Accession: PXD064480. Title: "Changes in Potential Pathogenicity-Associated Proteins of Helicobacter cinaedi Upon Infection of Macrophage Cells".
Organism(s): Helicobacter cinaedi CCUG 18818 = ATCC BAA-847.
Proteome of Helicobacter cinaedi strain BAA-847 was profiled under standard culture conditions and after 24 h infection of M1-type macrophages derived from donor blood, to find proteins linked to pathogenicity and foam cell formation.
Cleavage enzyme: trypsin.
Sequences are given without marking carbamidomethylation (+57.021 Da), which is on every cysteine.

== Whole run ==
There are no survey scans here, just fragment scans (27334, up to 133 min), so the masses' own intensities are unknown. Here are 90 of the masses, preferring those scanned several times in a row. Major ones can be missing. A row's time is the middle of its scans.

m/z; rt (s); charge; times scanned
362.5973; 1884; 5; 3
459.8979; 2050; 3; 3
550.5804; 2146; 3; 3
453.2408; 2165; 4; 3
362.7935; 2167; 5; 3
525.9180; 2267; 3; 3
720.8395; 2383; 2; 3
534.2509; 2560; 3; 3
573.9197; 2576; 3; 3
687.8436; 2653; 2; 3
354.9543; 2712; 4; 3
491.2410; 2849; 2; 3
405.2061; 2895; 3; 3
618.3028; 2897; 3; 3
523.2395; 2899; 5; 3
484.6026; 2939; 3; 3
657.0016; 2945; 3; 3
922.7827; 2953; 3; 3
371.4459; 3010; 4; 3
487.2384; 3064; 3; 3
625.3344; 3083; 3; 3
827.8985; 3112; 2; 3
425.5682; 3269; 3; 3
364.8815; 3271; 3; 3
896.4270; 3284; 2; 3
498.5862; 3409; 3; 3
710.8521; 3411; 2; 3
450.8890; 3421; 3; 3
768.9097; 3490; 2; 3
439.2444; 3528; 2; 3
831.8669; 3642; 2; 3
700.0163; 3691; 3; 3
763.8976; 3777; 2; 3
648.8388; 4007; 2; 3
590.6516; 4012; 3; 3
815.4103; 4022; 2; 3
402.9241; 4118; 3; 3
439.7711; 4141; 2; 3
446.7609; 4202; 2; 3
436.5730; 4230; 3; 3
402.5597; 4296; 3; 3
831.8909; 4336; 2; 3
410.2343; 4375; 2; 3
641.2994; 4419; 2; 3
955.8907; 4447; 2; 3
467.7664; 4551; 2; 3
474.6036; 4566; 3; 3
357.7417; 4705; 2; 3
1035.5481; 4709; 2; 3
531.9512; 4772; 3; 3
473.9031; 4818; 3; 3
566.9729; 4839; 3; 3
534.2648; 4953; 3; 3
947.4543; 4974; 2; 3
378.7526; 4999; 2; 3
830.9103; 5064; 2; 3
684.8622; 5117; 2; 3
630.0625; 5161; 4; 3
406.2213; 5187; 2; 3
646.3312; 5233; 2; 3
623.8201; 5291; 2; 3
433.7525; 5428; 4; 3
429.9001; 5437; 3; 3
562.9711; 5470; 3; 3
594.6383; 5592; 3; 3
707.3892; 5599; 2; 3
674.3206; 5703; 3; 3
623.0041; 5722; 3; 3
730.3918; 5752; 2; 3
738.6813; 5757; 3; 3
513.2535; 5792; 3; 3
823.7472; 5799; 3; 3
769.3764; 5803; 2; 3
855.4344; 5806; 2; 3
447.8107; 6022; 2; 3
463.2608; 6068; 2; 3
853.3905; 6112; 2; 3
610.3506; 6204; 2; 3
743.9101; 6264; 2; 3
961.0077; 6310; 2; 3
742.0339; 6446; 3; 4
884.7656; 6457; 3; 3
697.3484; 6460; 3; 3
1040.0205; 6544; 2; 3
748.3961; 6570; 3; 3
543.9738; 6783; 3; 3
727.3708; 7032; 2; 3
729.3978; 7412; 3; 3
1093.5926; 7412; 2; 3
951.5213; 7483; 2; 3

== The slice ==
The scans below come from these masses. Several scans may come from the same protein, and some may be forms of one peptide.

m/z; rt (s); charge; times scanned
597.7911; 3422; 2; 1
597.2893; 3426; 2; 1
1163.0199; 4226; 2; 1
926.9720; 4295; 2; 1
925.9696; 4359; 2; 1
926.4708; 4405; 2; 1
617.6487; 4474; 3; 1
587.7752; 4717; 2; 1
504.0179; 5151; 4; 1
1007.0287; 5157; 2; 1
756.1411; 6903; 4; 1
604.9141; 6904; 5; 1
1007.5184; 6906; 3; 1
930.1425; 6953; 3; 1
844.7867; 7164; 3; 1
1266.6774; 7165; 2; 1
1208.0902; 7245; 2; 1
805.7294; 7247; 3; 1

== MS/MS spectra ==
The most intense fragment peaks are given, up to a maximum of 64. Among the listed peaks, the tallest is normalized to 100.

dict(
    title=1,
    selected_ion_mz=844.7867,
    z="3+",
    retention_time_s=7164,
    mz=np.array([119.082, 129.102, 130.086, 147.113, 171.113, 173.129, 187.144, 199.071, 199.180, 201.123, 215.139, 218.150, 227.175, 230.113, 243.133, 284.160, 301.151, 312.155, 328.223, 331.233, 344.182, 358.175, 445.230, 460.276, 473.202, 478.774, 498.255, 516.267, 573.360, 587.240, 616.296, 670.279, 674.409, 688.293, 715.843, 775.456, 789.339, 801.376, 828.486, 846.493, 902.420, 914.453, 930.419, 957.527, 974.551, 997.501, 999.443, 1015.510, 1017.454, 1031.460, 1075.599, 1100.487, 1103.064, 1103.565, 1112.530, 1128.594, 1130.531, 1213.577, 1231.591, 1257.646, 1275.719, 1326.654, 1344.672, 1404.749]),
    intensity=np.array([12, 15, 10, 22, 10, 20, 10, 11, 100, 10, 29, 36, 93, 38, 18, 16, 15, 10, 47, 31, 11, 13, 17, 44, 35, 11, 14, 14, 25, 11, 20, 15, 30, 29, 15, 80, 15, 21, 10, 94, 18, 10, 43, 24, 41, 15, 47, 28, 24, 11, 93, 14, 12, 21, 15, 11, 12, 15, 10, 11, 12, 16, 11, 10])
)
Best hit: LITPPYDNTLESITQATTIEIAK
Assignment confidence: confident, 99%
Source protein: Branched-chain-amino-acid aminotransferase (ilvE, A0AAI8MN19)
Explained peaks: y1+ 147.113; y2+ 218.150; y3+ 331.233; y4+ 460.276; y5+ 573.360; y6+ 674.409; y7+ 775.456; y8+ 846.493; y9+ 974.551; y10+ 1075.599; y12+ 1275.719; y13+ 1404.749; y20++ 1103.064; b2+ 227.175; b3+ 328.223; b8+ 914.453; b9+ 1015.510; b10+ 1128.594; b11+ 1257.646; b12+ 1344.672; y1-H2O+ 129.102; y1-NH3+ 130.086; y2-NH3+ 201.123; y8-H2O+ 828.486; y9-NH3+ 957.527; y9-H2O++ 478.774; b9-H2O+ 997.501; b12-H2O+ 1326.654; a2+ 199.180; int(IT-CO) 187.144; int(IT) 215.139; int(TQ) 230.113; int(LE) 243.133; int(TQA) 301.151; int(TLE) 344.182; int(PPY) 358.175; int(TTIE) 445.230; int(PPYD) 473.202; int(PPYDNT) 688.293; y20++ 13C 1103.565

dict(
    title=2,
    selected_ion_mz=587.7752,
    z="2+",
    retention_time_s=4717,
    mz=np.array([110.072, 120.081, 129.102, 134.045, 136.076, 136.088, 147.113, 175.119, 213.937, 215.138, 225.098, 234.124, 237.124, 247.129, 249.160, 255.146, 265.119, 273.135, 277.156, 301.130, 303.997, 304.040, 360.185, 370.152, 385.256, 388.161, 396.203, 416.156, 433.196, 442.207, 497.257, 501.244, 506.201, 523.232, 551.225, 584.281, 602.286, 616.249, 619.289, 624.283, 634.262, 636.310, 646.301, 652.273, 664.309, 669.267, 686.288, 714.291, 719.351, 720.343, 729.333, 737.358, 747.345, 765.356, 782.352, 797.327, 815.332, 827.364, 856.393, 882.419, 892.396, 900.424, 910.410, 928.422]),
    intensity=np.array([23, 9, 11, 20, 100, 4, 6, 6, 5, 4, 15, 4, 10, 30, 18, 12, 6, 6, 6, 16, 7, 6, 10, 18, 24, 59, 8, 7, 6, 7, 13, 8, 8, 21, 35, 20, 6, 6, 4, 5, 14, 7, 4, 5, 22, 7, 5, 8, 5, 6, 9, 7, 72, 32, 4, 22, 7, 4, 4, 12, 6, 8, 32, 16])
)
Best hit: YSHYLTYID
Assignment confidence: confident, 99%
Source protein: Branched-chain-amino-acid aminotransferase (ilvE, A0AAI8MN19)
Explained peaks: y1+ 134.045; y2+ 247.129; b3+ 388.161; b4+ 551.225; b5+ 664.309; b6+ 765.356; b7+ 928.422; b3-H2O+ 370.152; b5-H2O+ 646.301; b6-H2O+ 747.345; b7-H2O+ 910.410; a4+ 523.232; a5+ 636.310; a6+ 737.358; a7+ 900.424; int(LT) 215.138; int(SH) 225.098; int(TY-CO) 237.124; int(YL-CO) 249.160; int(TY) 265.119; int(HY-CO) 273.135; int(YL) 277.156; int(HY) 301.130; int(SHYL) 501.244; H immonium 110.072; Y immonium 136.076

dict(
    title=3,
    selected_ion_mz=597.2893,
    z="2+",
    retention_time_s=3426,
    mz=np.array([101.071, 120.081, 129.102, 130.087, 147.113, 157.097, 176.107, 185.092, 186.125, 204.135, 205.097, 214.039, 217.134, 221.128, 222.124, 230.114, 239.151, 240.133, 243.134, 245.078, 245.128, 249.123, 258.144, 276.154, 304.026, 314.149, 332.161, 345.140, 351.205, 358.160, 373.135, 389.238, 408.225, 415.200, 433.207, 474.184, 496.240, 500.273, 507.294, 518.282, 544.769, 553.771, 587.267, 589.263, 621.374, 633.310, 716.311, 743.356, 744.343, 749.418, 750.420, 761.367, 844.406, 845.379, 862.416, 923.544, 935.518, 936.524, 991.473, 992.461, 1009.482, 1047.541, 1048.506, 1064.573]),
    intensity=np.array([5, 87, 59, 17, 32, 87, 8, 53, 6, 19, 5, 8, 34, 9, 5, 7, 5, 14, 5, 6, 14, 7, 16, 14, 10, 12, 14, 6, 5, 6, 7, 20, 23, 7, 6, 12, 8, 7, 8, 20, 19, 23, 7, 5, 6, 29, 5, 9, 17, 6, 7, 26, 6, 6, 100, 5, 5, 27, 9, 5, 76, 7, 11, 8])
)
Best hit: SPFTQDELEK
Assignment confidence: confident, 99%
Source protein: Branched-chain-amino-acid aminotransferase (ilvE, A0AAI8MN19)
Explained peaks: y1+ 147.113; y2+ 276.154; y3+ 389.238; y4+ 518.282; y5+ 633.310; y6+ 761.367; y7+ 862.416; y8+ 1009.482; y9++ 553.771; b2+ 185.092; b3+ 332.161; b4+ 433.207; y1-H2O+ 129.102; y1-NH3+ 130.087; y2-H2O+ 258.144; y4-H2O+ 500.273; y6-H2O+ 743.356; y6-NH3+ 744.343; y7-H2O+ 844.406; y7-NH3+ 845.379; y8-H2O+ 991.473; y8-NH3+ 992.461; y8-H2O++ 496.240; y9-H2O++ 544.769; b3-H2O+ 314.149; b4-H2O+ 415.200; a2+ 157.097; int(PF-CO) 217.134; int(FT-CO) 221.128; int(TQ) 230.114; int(EL) 243.134; int(DE) 245.078; int(PF) 245.128; int(FT) 249.123; int(TQD) 345.140; int(DEL) 358.160; int(QDE) 373.135; int(TQDE) 474.184; int(PFTQD) 589.263; Q immonium 101.071; F immonium 120.081
Probably co-isolated: KQSVELVGFGK/2 at m/z 596.34, with y2+ 204.135; y3+ 351.205; y4+ 408.225; y5+ 507.294; y7+ 749.418; y9+ 935.518

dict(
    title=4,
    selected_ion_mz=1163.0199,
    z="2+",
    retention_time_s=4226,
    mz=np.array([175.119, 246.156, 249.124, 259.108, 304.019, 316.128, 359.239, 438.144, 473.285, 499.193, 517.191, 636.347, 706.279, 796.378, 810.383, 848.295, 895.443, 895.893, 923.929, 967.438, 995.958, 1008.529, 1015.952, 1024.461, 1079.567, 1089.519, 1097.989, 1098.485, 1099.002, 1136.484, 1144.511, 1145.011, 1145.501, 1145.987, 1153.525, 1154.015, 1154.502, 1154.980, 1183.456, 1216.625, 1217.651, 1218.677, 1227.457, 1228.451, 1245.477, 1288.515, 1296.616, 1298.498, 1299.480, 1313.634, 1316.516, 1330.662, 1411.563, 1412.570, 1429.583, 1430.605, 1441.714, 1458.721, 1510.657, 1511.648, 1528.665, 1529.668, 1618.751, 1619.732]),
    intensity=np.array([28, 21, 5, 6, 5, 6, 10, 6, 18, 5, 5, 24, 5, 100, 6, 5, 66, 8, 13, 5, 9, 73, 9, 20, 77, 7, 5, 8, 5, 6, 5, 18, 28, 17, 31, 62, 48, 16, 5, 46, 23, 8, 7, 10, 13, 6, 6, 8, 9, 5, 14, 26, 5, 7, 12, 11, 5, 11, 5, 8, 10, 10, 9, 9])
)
Best hit: none found

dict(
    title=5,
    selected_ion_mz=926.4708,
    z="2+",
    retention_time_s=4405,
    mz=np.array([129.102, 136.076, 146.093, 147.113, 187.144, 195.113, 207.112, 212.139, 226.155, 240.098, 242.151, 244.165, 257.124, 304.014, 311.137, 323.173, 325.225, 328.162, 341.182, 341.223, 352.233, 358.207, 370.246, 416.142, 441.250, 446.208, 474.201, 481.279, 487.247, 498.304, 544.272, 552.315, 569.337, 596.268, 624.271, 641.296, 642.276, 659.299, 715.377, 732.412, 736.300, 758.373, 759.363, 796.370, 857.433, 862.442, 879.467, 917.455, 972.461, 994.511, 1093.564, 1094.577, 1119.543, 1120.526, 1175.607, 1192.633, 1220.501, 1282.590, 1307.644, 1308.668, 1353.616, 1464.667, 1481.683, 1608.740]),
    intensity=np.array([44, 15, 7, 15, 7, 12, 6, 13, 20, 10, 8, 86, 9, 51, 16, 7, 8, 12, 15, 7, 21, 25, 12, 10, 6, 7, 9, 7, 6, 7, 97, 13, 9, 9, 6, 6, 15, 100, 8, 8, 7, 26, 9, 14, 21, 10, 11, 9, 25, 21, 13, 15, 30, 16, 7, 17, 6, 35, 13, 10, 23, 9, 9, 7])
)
Best hit: KLQQAYFDVVN[Deamidated]GENPK selected as M+1
Assignment confidence: probable, 90%
Source protein: Branched-chain-amino-acid aminotransferase (ilvE, A0AAI8MN19)
Explained peaks: y1+ 147.113; y2+ 244.165; y3+ 358.207; y4+ 487.247; y5+ 544.272; y6+ 659.299; y7+ 758.373; y8+ 857.433; y9+ 972.461; y10+ 1119.543; y11+ 1282.590; y12+ 1353.616; y13+ 1481.683; b3+ 370.246; b4+ 498.304; b5+ 569.337; b6+ 732.412; b7+ 879.467; b8+ 994.511; b9+ 1093.564; b10+ 1192.633; b11+ 1307.644; y1-H2O+ 129.102; y2-H2O+ 226.155; y3-NH3+ 341.182; y6-H2O+ 641.296; y6-NH3+ 642.276; y13-NH3+ 1464.667; y14-H2O++ 796.370; b3-H2O+ 352.233; b4-NH3+ 481.279; b5-NH3+ 552.315; b6-NH3+ 715.377; b7-NH3+ 862.442; b10-NH3+ 1175.607; parent-NH3++ 917.455; int(LQ) 242.151; int(QQ) 257.124; int(YF) 311.137; int(QQA) 328.162; int(N[Deamidated]GEN) 416.142; Y immonium 136.076; b9+ 13C 1094.577

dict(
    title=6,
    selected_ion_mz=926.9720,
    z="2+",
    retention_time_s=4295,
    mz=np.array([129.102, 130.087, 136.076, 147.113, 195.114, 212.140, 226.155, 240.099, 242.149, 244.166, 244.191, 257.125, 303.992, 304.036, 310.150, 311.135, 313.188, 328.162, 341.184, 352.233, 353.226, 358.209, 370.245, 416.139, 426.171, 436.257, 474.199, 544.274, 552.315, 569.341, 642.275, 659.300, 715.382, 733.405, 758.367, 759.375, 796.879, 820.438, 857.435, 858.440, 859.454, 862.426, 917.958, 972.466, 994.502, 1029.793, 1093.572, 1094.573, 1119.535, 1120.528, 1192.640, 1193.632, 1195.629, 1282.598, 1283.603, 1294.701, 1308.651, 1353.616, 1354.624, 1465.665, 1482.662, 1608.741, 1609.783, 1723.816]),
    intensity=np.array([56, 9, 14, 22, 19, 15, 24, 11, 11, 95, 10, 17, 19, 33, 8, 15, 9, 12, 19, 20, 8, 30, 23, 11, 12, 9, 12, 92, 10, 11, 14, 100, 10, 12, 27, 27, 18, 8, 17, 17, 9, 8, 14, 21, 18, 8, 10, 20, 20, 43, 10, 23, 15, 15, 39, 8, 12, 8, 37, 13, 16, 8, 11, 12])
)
Best hit: KLQQAYFDVVN[Deamidated]GENPK selected as M+2
Assignment confidence: probable, 90%
Source protein: Branched-chain-amino-acid aminotransferase (ilvE, A0AAI8MN19)
Explained peaks: y1+ 147.113; y2+ 244.166; y3+ 358.209; y5+ 544.274; y6+ 659.300; y7+ 758.367; y8+ 857.435; y9+ 972.466; y10+ 1119.535; y11+ 1282.598; b3+ 370.245; b5+ 569.341; b8+ 994.502; b9+ 1093.572; b10+ 1192.640; y1-H2O+ 129.102; y1-NH3+ 130.087; y2-H2O+ 226.155; y3-NH3+ 341.184; y6-NH3+ 642.275; b3-H2O+ 352.233; b5-NH3+ 552.315; b6-NH3+ 715.382; int(LQ) 242.149; int(QQ) 257.125; int(QQA) 328.162; int(N[Deamidated]GEN) 416.139; Y immonium 136.076; y7+ 13C 759.375; y8+ 13C 858.440; b9+ 13C 1094.573; y11+ 13C 1283.603

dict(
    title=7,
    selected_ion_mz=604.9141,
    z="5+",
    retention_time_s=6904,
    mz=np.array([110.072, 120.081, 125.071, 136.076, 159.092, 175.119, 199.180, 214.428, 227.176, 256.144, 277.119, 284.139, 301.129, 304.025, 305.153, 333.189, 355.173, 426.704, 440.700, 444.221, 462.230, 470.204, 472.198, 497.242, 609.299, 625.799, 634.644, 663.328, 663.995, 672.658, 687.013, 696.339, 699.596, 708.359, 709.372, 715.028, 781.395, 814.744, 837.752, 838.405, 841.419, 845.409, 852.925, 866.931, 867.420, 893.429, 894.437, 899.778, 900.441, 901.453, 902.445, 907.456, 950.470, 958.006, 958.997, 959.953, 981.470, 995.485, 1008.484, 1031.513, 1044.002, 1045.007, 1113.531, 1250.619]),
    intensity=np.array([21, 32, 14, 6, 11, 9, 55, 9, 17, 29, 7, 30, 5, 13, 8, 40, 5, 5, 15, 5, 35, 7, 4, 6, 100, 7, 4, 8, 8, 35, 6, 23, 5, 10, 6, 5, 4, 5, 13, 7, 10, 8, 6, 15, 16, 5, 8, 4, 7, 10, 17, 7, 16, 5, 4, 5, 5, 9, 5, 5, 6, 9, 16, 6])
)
Best hit: LIPWADATTHILSHTLHYGNAVFEGTR
Assignment confidence: confident, 99%
Source protein: Branched-chain-amino-acid aminotransferase (ilvE, A0AAI8MN19)
Explained peaks: y1+ 175.119; y3+ 333.189; y4+ 462.230; y5+ 609.299; y5++ 305.153; y9+ 950.470; y10+ 1113.531; y11++ 625.799; y16++ 901.453; y23+++ 837.752; y24+++ 899.778; b2+ 227.176; y4-H2O+ 444.221; a2+ 199.180; int(PW-CO) 256.144; int(FE) 277.119; int(PW) 284.139; int(HY) 301.129; int(PWA) 355.173; int(PWAD) 470.204; H immonium 110.072; F immonium 120.081; Y immonium 136.076; W immonium 159.092

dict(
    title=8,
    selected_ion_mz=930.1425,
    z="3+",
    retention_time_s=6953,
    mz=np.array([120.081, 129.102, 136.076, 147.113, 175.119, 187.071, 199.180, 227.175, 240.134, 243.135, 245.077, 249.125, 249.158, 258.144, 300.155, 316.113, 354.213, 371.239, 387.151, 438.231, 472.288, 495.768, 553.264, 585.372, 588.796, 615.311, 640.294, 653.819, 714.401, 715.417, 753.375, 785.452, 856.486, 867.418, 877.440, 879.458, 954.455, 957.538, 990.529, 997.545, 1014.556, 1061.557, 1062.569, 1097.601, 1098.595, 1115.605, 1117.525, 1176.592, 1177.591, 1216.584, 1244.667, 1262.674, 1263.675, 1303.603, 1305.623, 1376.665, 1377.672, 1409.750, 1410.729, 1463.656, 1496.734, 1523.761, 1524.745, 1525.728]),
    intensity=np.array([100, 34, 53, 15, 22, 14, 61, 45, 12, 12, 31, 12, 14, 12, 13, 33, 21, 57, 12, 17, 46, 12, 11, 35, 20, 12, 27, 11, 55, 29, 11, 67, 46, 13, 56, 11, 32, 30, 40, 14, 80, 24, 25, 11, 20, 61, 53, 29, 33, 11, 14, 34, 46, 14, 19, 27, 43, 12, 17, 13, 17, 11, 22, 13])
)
Best hit: ITRDEVYIADEAFFTGTAAEITPVR selected as M+3
Assignment confidence: confident, 99%
Source protein: Branched-chain-amino-acid aminotransferase (ilvE, A0AAI8MN19)
Explained peaks: y1+ 175.119; y4+ 472.288; y5+ 585.372; y7+ 785.452; y8+ 856.486; y9+ 957.538; y10+ 1014.556; y11+ 1115.605; y12+ 1262.674; y13+ 1409.750; b3+ 371.239; b5+ 615.311; b7+ 877.440; b8+ 990.529; b8++ 495.768; b9+ 1061.557; b10+ 1176.592; b10++ 588.796; b11+ 1305.623; b12+ 1376.665; b13+ 1523.761; y10-NH3+ 997.545; y11-H2O+ 1097.601; y11-NH3+ 1098.595; y12-H2O+ 1244.667; b3-NH3+ 354.213; b13-H2O++ 753.375; int(AD) 187.071; int(EI) 243.135; int(DE) 245.077; int(FT) 249.125; int(IAD) 300.155; int(ADE) 316.113; int(ADEA) 387.151; F immonium 120.081; Y immonium 136.076; b9+ 13C 1062.569; b10+ 13C 1177.591; y12+ 13C 1263.675; b12+ 13C 1377.672

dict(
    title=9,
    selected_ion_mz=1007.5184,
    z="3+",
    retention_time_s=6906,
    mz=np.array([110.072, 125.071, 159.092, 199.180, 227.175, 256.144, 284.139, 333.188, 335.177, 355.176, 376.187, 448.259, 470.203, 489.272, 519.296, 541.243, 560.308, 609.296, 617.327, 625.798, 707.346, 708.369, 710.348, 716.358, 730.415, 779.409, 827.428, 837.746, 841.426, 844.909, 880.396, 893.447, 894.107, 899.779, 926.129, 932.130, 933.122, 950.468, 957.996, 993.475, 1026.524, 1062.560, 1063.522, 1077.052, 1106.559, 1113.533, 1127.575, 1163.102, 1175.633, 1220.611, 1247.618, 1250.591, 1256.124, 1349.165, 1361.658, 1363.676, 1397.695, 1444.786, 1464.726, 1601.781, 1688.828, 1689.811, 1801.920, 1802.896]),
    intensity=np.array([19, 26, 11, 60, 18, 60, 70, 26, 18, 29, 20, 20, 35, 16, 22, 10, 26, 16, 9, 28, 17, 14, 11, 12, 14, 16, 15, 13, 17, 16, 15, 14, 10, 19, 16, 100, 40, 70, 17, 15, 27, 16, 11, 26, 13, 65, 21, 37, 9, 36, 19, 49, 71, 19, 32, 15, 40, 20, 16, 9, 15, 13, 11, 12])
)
The same neutral mass as scan 7, in a different charge state and at about the same time. The peaks in common include that scan's b2+, y3+, y5+, y9+, y10+, y11++ and y24+++.
Best hit: LIPWADATTHILSHTLHYGNAVFEGTR
Assignment confidence: confident, 99%
Source protein: Branched-chain-amino-acid aminotransferase (ilvE, A0AAI8MN19)
Explained peaks: y3+ 333.188; y5+ 609.296; y6+ 708.369; y7+ 779.409; y8+ 893.447; y9+ 950.468; y10+ 1113.533; y11+ 1250.591; y11++ 625.798; y12+ 1363.676; y13+ 1464.726; y14+ 1601.781; y15+ 1688.828; y15++ 844.909; y16+ 1801.920; y17++ 957.996; y18++ 1026.524; y19++ 1077.052; y20++ 1127.575; y21++ 1163.102; y22++ 1220.611; y23++ 1256.124; y24++ 1349.165; y24+++ 899.779; y25++ 1397.695; y25+++ 932.130; b2+ 227.175; b10+ 1106.559; y23-NH3++ 1247.618; a2+ 199.180; int(PW-CO) 256.144; int(PW) 284.139; int(PWA) 355.176; int(VFE) 376.187; int(PWAD) 470.203; int(PWADA) 541.243; H immonium 110.072; W immonium 159.092

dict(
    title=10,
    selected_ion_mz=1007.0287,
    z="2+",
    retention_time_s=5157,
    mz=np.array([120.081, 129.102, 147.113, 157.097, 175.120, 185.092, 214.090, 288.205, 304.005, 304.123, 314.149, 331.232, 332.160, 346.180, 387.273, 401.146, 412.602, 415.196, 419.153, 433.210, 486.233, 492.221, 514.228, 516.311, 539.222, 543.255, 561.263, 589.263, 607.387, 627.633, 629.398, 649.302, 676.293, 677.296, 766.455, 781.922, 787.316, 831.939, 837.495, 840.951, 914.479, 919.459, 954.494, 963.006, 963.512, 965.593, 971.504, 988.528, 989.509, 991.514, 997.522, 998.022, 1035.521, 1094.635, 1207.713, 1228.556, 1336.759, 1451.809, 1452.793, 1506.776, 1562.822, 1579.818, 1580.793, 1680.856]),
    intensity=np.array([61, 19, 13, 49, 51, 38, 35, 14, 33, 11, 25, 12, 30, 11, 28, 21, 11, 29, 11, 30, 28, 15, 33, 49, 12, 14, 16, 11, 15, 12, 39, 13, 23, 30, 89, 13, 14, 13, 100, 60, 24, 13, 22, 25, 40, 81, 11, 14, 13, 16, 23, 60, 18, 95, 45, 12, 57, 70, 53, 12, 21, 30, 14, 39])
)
Best hit: SPFTQDELEKAHIEVLR selected as M+1
Assignment confidence: confident, 99%
Source protein: Branched-chain-amino-acid aminotransferase (ilvE, A0AAI8MN19)
Explained peaks: y1+ 175.120; y2+ 288.205; y3+ 387.273; y4+ 516.311; y5+ 629.398; y6+ 766.455; y7+ 837.495; y8+ 965.593; y9+ 1094.635; y10+ 1207.713; y11+ 1336.759; y12+ 1451.809; y13+ 1579.818; y14++ 840.951; y15++ 914.479; y16++ 963.006; b2+ 185.092; b3+ 332.160; b4+ 433.210; b5+ 561.263; b6+ 676.293; b16++ 919.459; y13-NH3+ 1562.822; y13-NH3++ 781.922; y14-H2O++ 831.939; y16-NH3++ 954.494; b3-H2O+ 314.149; b4-H2O+ 415.196; b5-H2O+ 543.255; b7-H2O+ 787.316; a2+ 157.097; parent-H2O++ 997.522; parent-NH3++ 998.022; int(PFTQD) 589.263; F immonium 120.081; b6+ 13C 677.296; y16++ 13C 963.512

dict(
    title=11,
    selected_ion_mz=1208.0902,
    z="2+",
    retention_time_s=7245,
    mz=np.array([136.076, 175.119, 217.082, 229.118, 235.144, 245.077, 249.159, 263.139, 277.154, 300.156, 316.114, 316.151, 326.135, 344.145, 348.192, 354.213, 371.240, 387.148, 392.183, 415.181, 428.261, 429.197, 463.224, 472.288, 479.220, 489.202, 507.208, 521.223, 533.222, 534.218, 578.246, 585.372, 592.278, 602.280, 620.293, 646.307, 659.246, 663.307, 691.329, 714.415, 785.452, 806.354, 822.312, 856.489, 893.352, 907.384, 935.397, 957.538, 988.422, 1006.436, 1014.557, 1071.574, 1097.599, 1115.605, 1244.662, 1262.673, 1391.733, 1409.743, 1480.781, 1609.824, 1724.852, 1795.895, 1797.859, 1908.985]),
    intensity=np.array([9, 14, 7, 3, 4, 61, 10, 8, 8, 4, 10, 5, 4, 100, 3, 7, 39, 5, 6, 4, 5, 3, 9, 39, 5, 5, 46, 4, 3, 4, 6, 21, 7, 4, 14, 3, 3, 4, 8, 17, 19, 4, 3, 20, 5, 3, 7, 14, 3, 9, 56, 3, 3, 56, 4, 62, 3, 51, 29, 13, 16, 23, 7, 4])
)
Best hit: DEVYIADEAFFTGTAAEITPVR
Assignment confidence: confident, 99%
Source protein: Branched-chain-amino-acid aminotransferase (ilvE, A0AAI8MN19)
Explained peaks: y1+ 175.119; y3+ 371.240; y4+ 472.288; y5+ 585.372; y6+ 714.415; y7+ 785.452; y8+ 856.489; y9+ 957.538; y10+ 1014.557; y11+ 1115.605; y12+ 1262.673; y13+ 1409.743; y14+ 1480.781; y15+ 1609.824; y16+ 1724.852; y17+ 1795.895; y18+ 1908.985; b2+ 245.077; b3+ 344.145; b4+ 507.208; b5+ 620.293; b6+ 691.329; b7+ 806.354; b8+ 935.397; b9+ 1006.436; y3-NH3+ 354.213; y11-H2O+ 1097.599; y12-H2O+ 1244.662; y13-H2O+ 1391.733; b3-H2O+ 326.135; b4-H2O+ 489.202; b5-H2O+ 602.280; b9-H2O+ 988.422; a2+ 217.082; a3+ 316.151; int(EV) 229.118; int(VY-CO) 235.144; int(YI-CO) 249.159; int(VY) 263.139; int(YI) 277.154; int(IAD) 300.156; int(ADE) 316.114; int(YIA) 348.192; int(ADEA) 387.148; int(EVY) 392.183; int(IADE) 429.197; Y immonium 136.076

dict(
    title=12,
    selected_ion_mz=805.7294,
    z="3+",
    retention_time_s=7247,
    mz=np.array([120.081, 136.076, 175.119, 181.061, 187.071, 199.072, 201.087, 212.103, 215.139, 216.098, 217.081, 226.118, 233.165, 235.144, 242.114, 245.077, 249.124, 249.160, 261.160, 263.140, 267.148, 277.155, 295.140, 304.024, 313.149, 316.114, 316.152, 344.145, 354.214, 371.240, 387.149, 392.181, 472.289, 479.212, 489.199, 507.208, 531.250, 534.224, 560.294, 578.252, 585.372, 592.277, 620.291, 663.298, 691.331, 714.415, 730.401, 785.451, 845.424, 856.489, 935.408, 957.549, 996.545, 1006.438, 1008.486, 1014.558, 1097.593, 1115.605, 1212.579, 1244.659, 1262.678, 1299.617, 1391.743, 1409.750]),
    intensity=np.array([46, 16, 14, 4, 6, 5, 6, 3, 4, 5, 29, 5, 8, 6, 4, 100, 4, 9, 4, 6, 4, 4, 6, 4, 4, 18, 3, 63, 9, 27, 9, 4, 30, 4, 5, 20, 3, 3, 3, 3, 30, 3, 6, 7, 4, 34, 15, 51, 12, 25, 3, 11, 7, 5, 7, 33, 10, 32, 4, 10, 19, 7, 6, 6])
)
The same neutral mass as scan 11, in a different charge state and at about the same time. The peaks in common include that scan's y5+, y6+, y7+, y8+, y10+, y11+, y12+ and y13+.
Best hit: DEVYIADEAFFTGTAAEITPVR
Assignment confidence: confident, 99%
Source protein: Branched-chain-amino-acid aminotransferase (ilvE, A0AAI8MN19)
Explained peaks: y1+ 175.119; y3+ 371.240; y4+ 472.289; y5+ 585.372; y6+ 714.415; y7+ 785.451; y8+ 856.489; y10+ 1014.558; y11+ 1115.605; y12+ 1262.678; y13+ 1409.750; b2+ 245.077; b3+ 344.145; b4+ 507.208; b5+ 620.291; b6+ 691.331; b8+ 935.408; b9+ 1006.438; y3-NH3+ 354.214; y10-H2O+ 996.545; y11-H2O+ 1097.593; y12-H2O+ 1244.659; y13-H2O+ 1391.743; b4-H2O+ 489.199; a2+ 217.081; a3+ 316.152; a4+ 479.212; int(AD) 187.071; int(EA) 201.087; int(IT) 215.139; int(VY-CO) 235.144; int(FT) 249.124; int(YI-CO) 249.160; int(VY) 263.140; int(YI) 277.155; int(ADE) 316.114; int(ADEA) 387.149; int(EVY) 392.181; F immonium 120.081; Y immonium 136.076

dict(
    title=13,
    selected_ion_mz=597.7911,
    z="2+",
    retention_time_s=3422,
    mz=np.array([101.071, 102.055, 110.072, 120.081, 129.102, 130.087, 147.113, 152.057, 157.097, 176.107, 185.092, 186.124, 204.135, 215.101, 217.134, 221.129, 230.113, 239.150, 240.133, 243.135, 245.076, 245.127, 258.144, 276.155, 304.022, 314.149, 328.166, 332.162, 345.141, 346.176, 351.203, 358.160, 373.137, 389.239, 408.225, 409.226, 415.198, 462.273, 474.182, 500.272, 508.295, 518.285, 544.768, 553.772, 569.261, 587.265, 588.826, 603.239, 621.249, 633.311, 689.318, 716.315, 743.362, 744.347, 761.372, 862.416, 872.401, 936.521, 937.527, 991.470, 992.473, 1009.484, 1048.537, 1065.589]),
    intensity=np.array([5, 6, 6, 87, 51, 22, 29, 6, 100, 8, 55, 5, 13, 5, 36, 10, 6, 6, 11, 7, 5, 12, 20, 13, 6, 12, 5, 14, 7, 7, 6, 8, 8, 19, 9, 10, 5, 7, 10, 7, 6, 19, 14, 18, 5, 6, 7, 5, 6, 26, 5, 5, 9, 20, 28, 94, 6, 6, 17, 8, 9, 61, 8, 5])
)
Best hit: SPFTQDELEK selected as M+1
Assignment confidence: confident, 99%
Source protein: Branched-chain-amino-acid aminotransferase (ilvE, A0AAI8MN19)
Explained peaks: y1+ 147.113; y2+ 276.155; y3+ 389.239; y4+ 518.285; y5+ 633.311; y6+ 761.372; y7+ 862.416; y8+ 1009.484; y9++ 553.772; b2+ 185.092; b3+ 332.162; y1-H2O+ 129.102; y1-NH3+ 130.087; y2-H2O+ 258.144; y4-H2O+ 500.272; y6-H2O+ 743.362; y6-NH3+ 744.347; y8-H2O+ 991.470; y9-H2O++ 544.768; b3-H2O+ 314.149; b4-H2O+ 415.198; a2+ 157.097; int(PF-CO) 217.134; int(TQ) 230.113; int(EL) 243.135; int(DE) 245.076; int(PF) 245.127; int(PFT-H2O) 328.166; int(TQD) 345.141; int(PFT) 346.176; int(DEL) 358.160; int(QDE) 373.137; int(TQDE) 474.182; Q immonium 101.071; E immonium 102.055; F immonium 120.081; y8-H2O+ 13C 992.473

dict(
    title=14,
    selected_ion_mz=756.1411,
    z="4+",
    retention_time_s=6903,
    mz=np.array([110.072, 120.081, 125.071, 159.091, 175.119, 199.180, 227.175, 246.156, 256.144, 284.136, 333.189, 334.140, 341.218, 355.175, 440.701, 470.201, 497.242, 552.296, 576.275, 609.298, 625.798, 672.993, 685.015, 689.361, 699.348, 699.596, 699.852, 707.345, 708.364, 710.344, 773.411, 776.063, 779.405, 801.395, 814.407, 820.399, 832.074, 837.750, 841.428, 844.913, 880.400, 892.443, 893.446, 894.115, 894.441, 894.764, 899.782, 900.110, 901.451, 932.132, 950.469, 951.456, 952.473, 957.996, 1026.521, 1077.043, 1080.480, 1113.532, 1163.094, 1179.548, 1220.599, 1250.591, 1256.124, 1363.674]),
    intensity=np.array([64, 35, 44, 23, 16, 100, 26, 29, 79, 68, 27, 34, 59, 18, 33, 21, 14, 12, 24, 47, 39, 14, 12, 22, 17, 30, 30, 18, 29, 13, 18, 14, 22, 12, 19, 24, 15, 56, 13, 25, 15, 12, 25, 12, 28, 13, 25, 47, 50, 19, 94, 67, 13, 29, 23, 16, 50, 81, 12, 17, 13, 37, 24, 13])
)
Best hit: LIPWADATTHILSHTLHYGNAVFEGTR selected as M+1
Assignment confidence: confident, 99%
Source protein: Branched-chain-amino-acid aminotransferase (ilvE, A0AAI8MN19)
Explained peaks: y1+ 175.119; y3+ 333.189; y5+ 609.298; y6+ 708.364; y7+ 779.405; y8+ 893.446; y9+ 950.469; y10+ 1113.532; y11+ 1250.591; y11++ 625.798; y12+ 1363.674; y14++ 801.395; y15++ 844.913; y16++ 901.451; y17++ 957.996; y18++ 1026.521; y19++ 1077.043; y21++ 1163.094; y22++ 1220.599; y23++ 1256.124; y23+++ 837.750; y24+++ 899.782; y25+++ 932.132; y25++++ 699.348; b2+ 227.175; y16-H2O++ 892.443; a2+ 199.180; int(FEG) 334.140; int(PWA) 355.175; int(PWAD) 470.201; H immonium 110.072; F immonium 120.081; W immonium 159.091; y25++++ 13C 699.596; y25++++ 13C2 699.852; y24+++ 13C 900.110

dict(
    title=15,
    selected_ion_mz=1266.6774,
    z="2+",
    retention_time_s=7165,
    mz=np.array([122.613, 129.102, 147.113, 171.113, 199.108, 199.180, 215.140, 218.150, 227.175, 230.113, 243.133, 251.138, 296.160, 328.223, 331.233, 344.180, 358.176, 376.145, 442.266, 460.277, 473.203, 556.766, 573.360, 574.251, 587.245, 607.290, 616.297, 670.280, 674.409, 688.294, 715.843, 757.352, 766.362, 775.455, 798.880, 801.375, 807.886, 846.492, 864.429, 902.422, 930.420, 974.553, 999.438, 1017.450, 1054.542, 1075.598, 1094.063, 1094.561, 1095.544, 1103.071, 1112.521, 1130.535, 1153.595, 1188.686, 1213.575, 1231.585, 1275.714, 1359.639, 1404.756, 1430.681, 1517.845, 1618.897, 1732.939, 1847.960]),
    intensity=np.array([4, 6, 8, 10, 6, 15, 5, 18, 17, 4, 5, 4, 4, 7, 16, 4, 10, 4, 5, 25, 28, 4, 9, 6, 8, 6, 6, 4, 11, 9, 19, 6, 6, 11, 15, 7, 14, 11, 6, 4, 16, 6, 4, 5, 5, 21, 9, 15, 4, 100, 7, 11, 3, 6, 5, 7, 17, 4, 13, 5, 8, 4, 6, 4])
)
Same neutral mass as scan 1, in a different charge state and at about the same time. The peaks in common include scan 1's y6+, y7+, y8+, y9+, y10+, y12+, y13+ and y20++.
Best hit: LITPPYDNTLESITQATTIEIAK
Assignment confidence: confident, 99%
Source protein: Branched-chain-amino-acid aminotransferase (ilvE, A0AAI8MN19)
Explained peaks: y1+ 147.113; y2+ 218.150; y3+ 331.233; y4+ 460.277; y5+ 573.360; y6+ 674.409; y7+ 775.455; y8+ 846.492; y9+ 974.553; y10+ 1075.598; y11+ 1188.686; y12+ 1275.714; y13+ 1404.756; y14+ 1517.845; y15+ 1618.897; y16+ 1732.939; y17+ 1847.960; y19++ 1054.542; y20++ 1103.071; y21++ 1153.595; b2+ 227.175; b3+ 328.223; y1-H2O+ 129.102; y4-H2O+ 442.266; y20-H2O++ 1094.063; y20-NH3++ 1094.561; a2+ 199.180; int(TP-CO) 171.113; int(TP) 199.108; int(IT) 215.140; int(TQ) 230.113; int(LE) 243.133; int(TPP) 296.160; int(TLE) 344.180; int(PPY) 358.176; int(PPYD) 473.203; int(PPYDN) 587.245; int(PPYDNT) 688.294

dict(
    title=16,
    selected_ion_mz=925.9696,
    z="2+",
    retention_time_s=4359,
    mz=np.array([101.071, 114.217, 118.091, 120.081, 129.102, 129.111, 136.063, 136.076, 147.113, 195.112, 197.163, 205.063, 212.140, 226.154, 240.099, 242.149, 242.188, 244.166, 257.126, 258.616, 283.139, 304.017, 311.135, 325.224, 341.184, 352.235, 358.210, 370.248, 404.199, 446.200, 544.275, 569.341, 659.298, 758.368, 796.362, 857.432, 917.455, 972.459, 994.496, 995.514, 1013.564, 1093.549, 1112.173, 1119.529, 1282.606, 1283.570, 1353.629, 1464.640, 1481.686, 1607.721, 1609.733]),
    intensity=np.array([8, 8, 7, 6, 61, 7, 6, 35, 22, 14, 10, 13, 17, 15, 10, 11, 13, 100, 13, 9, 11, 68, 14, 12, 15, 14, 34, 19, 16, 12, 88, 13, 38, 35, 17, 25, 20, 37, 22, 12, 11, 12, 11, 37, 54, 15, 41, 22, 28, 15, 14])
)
Best hit: KLQQAYFDVVN[Deamidated]GENPK
Assignment confidence: confident, 99%
Source protein: Branched-chain-amino-acid aminotransferase (ilvE, A0AAI8MN19)
Explained peaks: y1+ 147.113; y2+ 244.166; y3+ 358.210; y5+ 544.275; y6+ 659.298; y7+ 758.368; y8+ 857.432; y9+ 972.459; y10+ 1119.529; y11+ 1282.606; y12+ 1353.629; y13+ 1481.686; y14+ 1609.733; b2+ 242.188; b3+ 370.248; b5+ 569.341; b8+ 994.496; b9+ 1093.549; y1-H2O+ 129.102; y2-H2O+ 226.154; y3-NH3+ 341.184; y13-NH3+ 1464.640; y14-H2O++ 796.362; b3-H2O+ 352.235; parent-NH3++ 917.455; int(LQ) 242.149; int(QQ) 257.126; Q immonium 101.071; F immonium 120.081; Y immonium 136.076

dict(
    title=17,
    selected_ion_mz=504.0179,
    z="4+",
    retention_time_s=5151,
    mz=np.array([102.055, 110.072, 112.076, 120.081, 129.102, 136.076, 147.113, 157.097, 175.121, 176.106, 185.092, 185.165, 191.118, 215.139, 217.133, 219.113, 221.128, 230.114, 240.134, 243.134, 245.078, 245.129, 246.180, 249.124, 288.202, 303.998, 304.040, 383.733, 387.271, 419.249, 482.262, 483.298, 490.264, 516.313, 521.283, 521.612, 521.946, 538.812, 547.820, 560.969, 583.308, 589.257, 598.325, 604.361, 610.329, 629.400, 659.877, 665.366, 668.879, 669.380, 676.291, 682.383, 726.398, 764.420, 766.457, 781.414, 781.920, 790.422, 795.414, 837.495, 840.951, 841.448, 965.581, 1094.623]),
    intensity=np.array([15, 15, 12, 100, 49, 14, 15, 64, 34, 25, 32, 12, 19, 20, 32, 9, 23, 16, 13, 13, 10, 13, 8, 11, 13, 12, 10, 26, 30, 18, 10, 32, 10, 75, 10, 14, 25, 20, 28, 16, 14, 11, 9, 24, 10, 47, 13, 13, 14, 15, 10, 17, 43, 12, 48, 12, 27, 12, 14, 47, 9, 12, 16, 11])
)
Best hit: SPFTQDELEKAHIEVLR selected as M+1
Assignment confidence: confident, 99%
Source protein: Branched-chain-amino-acid aminotransferase (ilvE, A0AAI8MN19)
Explained peaks: y1+ 175.121; y2+ 288.202; y3+ 387.271; y4+ 516.313; y5+ 629.400; y6+ 766.457; y6++ 383.733; y7+ 837.495; y7++ 419.249; y8+ 965.581; y8++ 483.298; y9+ 1094.623; y9++ 547.820; y10++ 604.361; y11++ 668.879; y12++ 726.398; y13++ 790.422; y14++ 840.951; y14+++ 560.969; b2+ 185.092; b6+ 676.291; y9-H2O++ 538.812; y11-H2O++ 659.877; y13-H2O++ 781.414; y13-NH3++ 781.920; a2+ 157.097; int(EL-CO) 215.139; int(PF-CO) 217.133; int(FT-CO) 221.128; int(TQ) 230.114; int(EL) 243.134; int(DE) 245.078; int(PF) 245.129; int(FT) 249.124; int(PFTQD) 589.257; E immonium 102.055; H immonium 110.072; F immonium 120.081; y11++ 13C 669.380; y14++ 13C 841.448

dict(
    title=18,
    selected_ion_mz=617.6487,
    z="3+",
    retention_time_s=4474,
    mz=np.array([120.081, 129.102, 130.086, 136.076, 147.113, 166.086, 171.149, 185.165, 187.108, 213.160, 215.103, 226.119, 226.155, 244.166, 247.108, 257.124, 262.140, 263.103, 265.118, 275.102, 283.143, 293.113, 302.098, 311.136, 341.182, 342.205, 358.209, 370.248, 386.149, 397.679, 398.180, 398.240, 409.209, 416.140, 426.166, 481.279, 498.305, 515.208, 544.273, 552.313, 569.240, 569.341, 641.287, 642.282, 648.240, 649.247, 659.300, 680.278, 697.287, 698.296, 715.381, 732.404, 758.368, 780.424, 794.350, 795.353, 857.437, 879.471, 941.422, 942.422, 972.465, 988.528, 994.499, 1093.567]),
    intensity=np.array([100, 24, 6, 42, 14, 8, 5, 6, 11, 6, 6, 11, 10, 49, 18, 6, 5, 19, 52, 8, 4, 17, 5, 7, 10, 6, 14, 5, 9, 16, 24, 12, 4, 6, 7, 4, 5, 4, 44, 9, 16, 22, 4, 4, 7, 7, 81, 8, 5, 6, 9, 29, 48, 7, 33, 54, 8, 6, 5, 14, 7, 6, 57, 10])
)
Same neutral mass as scan 16, in a different charge state, but 2 min later. Shared peaks include that scan's y1+, y2+, y3+, y5+, y6+, y7+, y8+ and y9+.
Best hit: KLQQAYFDVVN[Deamidated]GENPK
Assignment confidence: confident, 99%
Source protein: Branched-chain-amino-acid aminotransferase (ilvE, A0AAI8MN19)
Explained peaks: y1+ 147.113; y2+ 244.166; y3+ 358.209; y5+ 544.273; y6+ 659.300; y7+ 758.368; y8+ 857.437; y9+ 972.465; b3+ 370.248; b4+ 498.305; b5+ 569.341; b6+ 732.404; b7+ 879.471; b8+ 994.499; b9+ 1093.567; y1-H2O+ 129.102; y1-NH3+ 130.086; y2-H2O+ 226.155; y3-NH3+ 341.182; y6-H2O+ 641.287; b4-NH3+ 481.279; b5-NH3+ 552.313; b6-NH3+ 715.381; int(DV-CO) 187.108; int(DV) 215.103; int(QQ) 257.124; int(FD) 263.103; int(N[Deamidated]GE) 302.098; int(N[Deamidated]GEN) 416.140; int(YFD) 426.166; F immonium 120.081; Y immonium 136.076

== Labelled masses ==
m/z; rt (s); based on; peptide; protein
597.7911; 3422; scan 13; SPFTQDELEK selected as M+1; ilvE
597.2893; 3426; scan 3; SPFTQDELEK; ilvE
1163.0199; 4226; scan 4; no label; -
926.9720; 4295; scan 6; KLQQAYFDVVN[Deamidated]GENPK selected as M+2; ilvE
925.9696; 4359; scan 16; KLQQAYFDVVN[Deamidated]GENPK; ilvE
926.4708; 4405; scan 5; KLQQAYFDVVN[Deamidated]GENPK selected as M+1; ilvE
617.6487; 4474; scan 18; KLQQAYFDVVN[Deamidated]GENPK; ilvE
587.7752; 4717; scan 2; YSHYLTYID; ilvE
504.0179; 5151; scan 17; SPFTQDELEKAHIEVLR selected as M+1; ilvE
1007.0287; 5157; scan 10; SPFTQDELEKAHIEVLR selected as M+1; ilvE
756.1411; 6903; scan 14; LIPWADATTHILSHTLHYGNAVFEGTR selected as M+1; ilvE
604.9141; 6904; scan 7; LIPWADATTHILSHTLHYGNAVFEGTR; ilvE
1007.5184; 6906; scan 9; LIPWADATTHILSHTLHYGNAVFEGTR; ilvE
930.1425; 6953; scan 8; ITRDEVYIADEAFFTGTAAEITPVR selected as M+3; ilvE
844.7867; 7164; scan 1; LITPPYDNTLESITQATTIEIAK; ilvE
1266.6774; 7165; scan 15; LITPPYDNTLESITQATTIEIAK; ilvE
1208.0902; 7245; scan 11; DEVYIADEAFFTGTAAEITPVR; ilvE
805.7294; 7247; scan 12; DEVYIADEAFFTGTAAEITPVR; ilvE

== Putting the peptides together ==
- Scans 1, 2, 3, 5, 6, 7, 8, 9, 10, 11, 12, 13, 14, 15, 16, 17 and 18: 8 peptides of Branched-chain-amino-acid aminotransferase (ilvE, A0AAI8MN19). These scans cover residues 13-39, 70-86, 208-230, 241-265 and 283-307 of its 307 residues.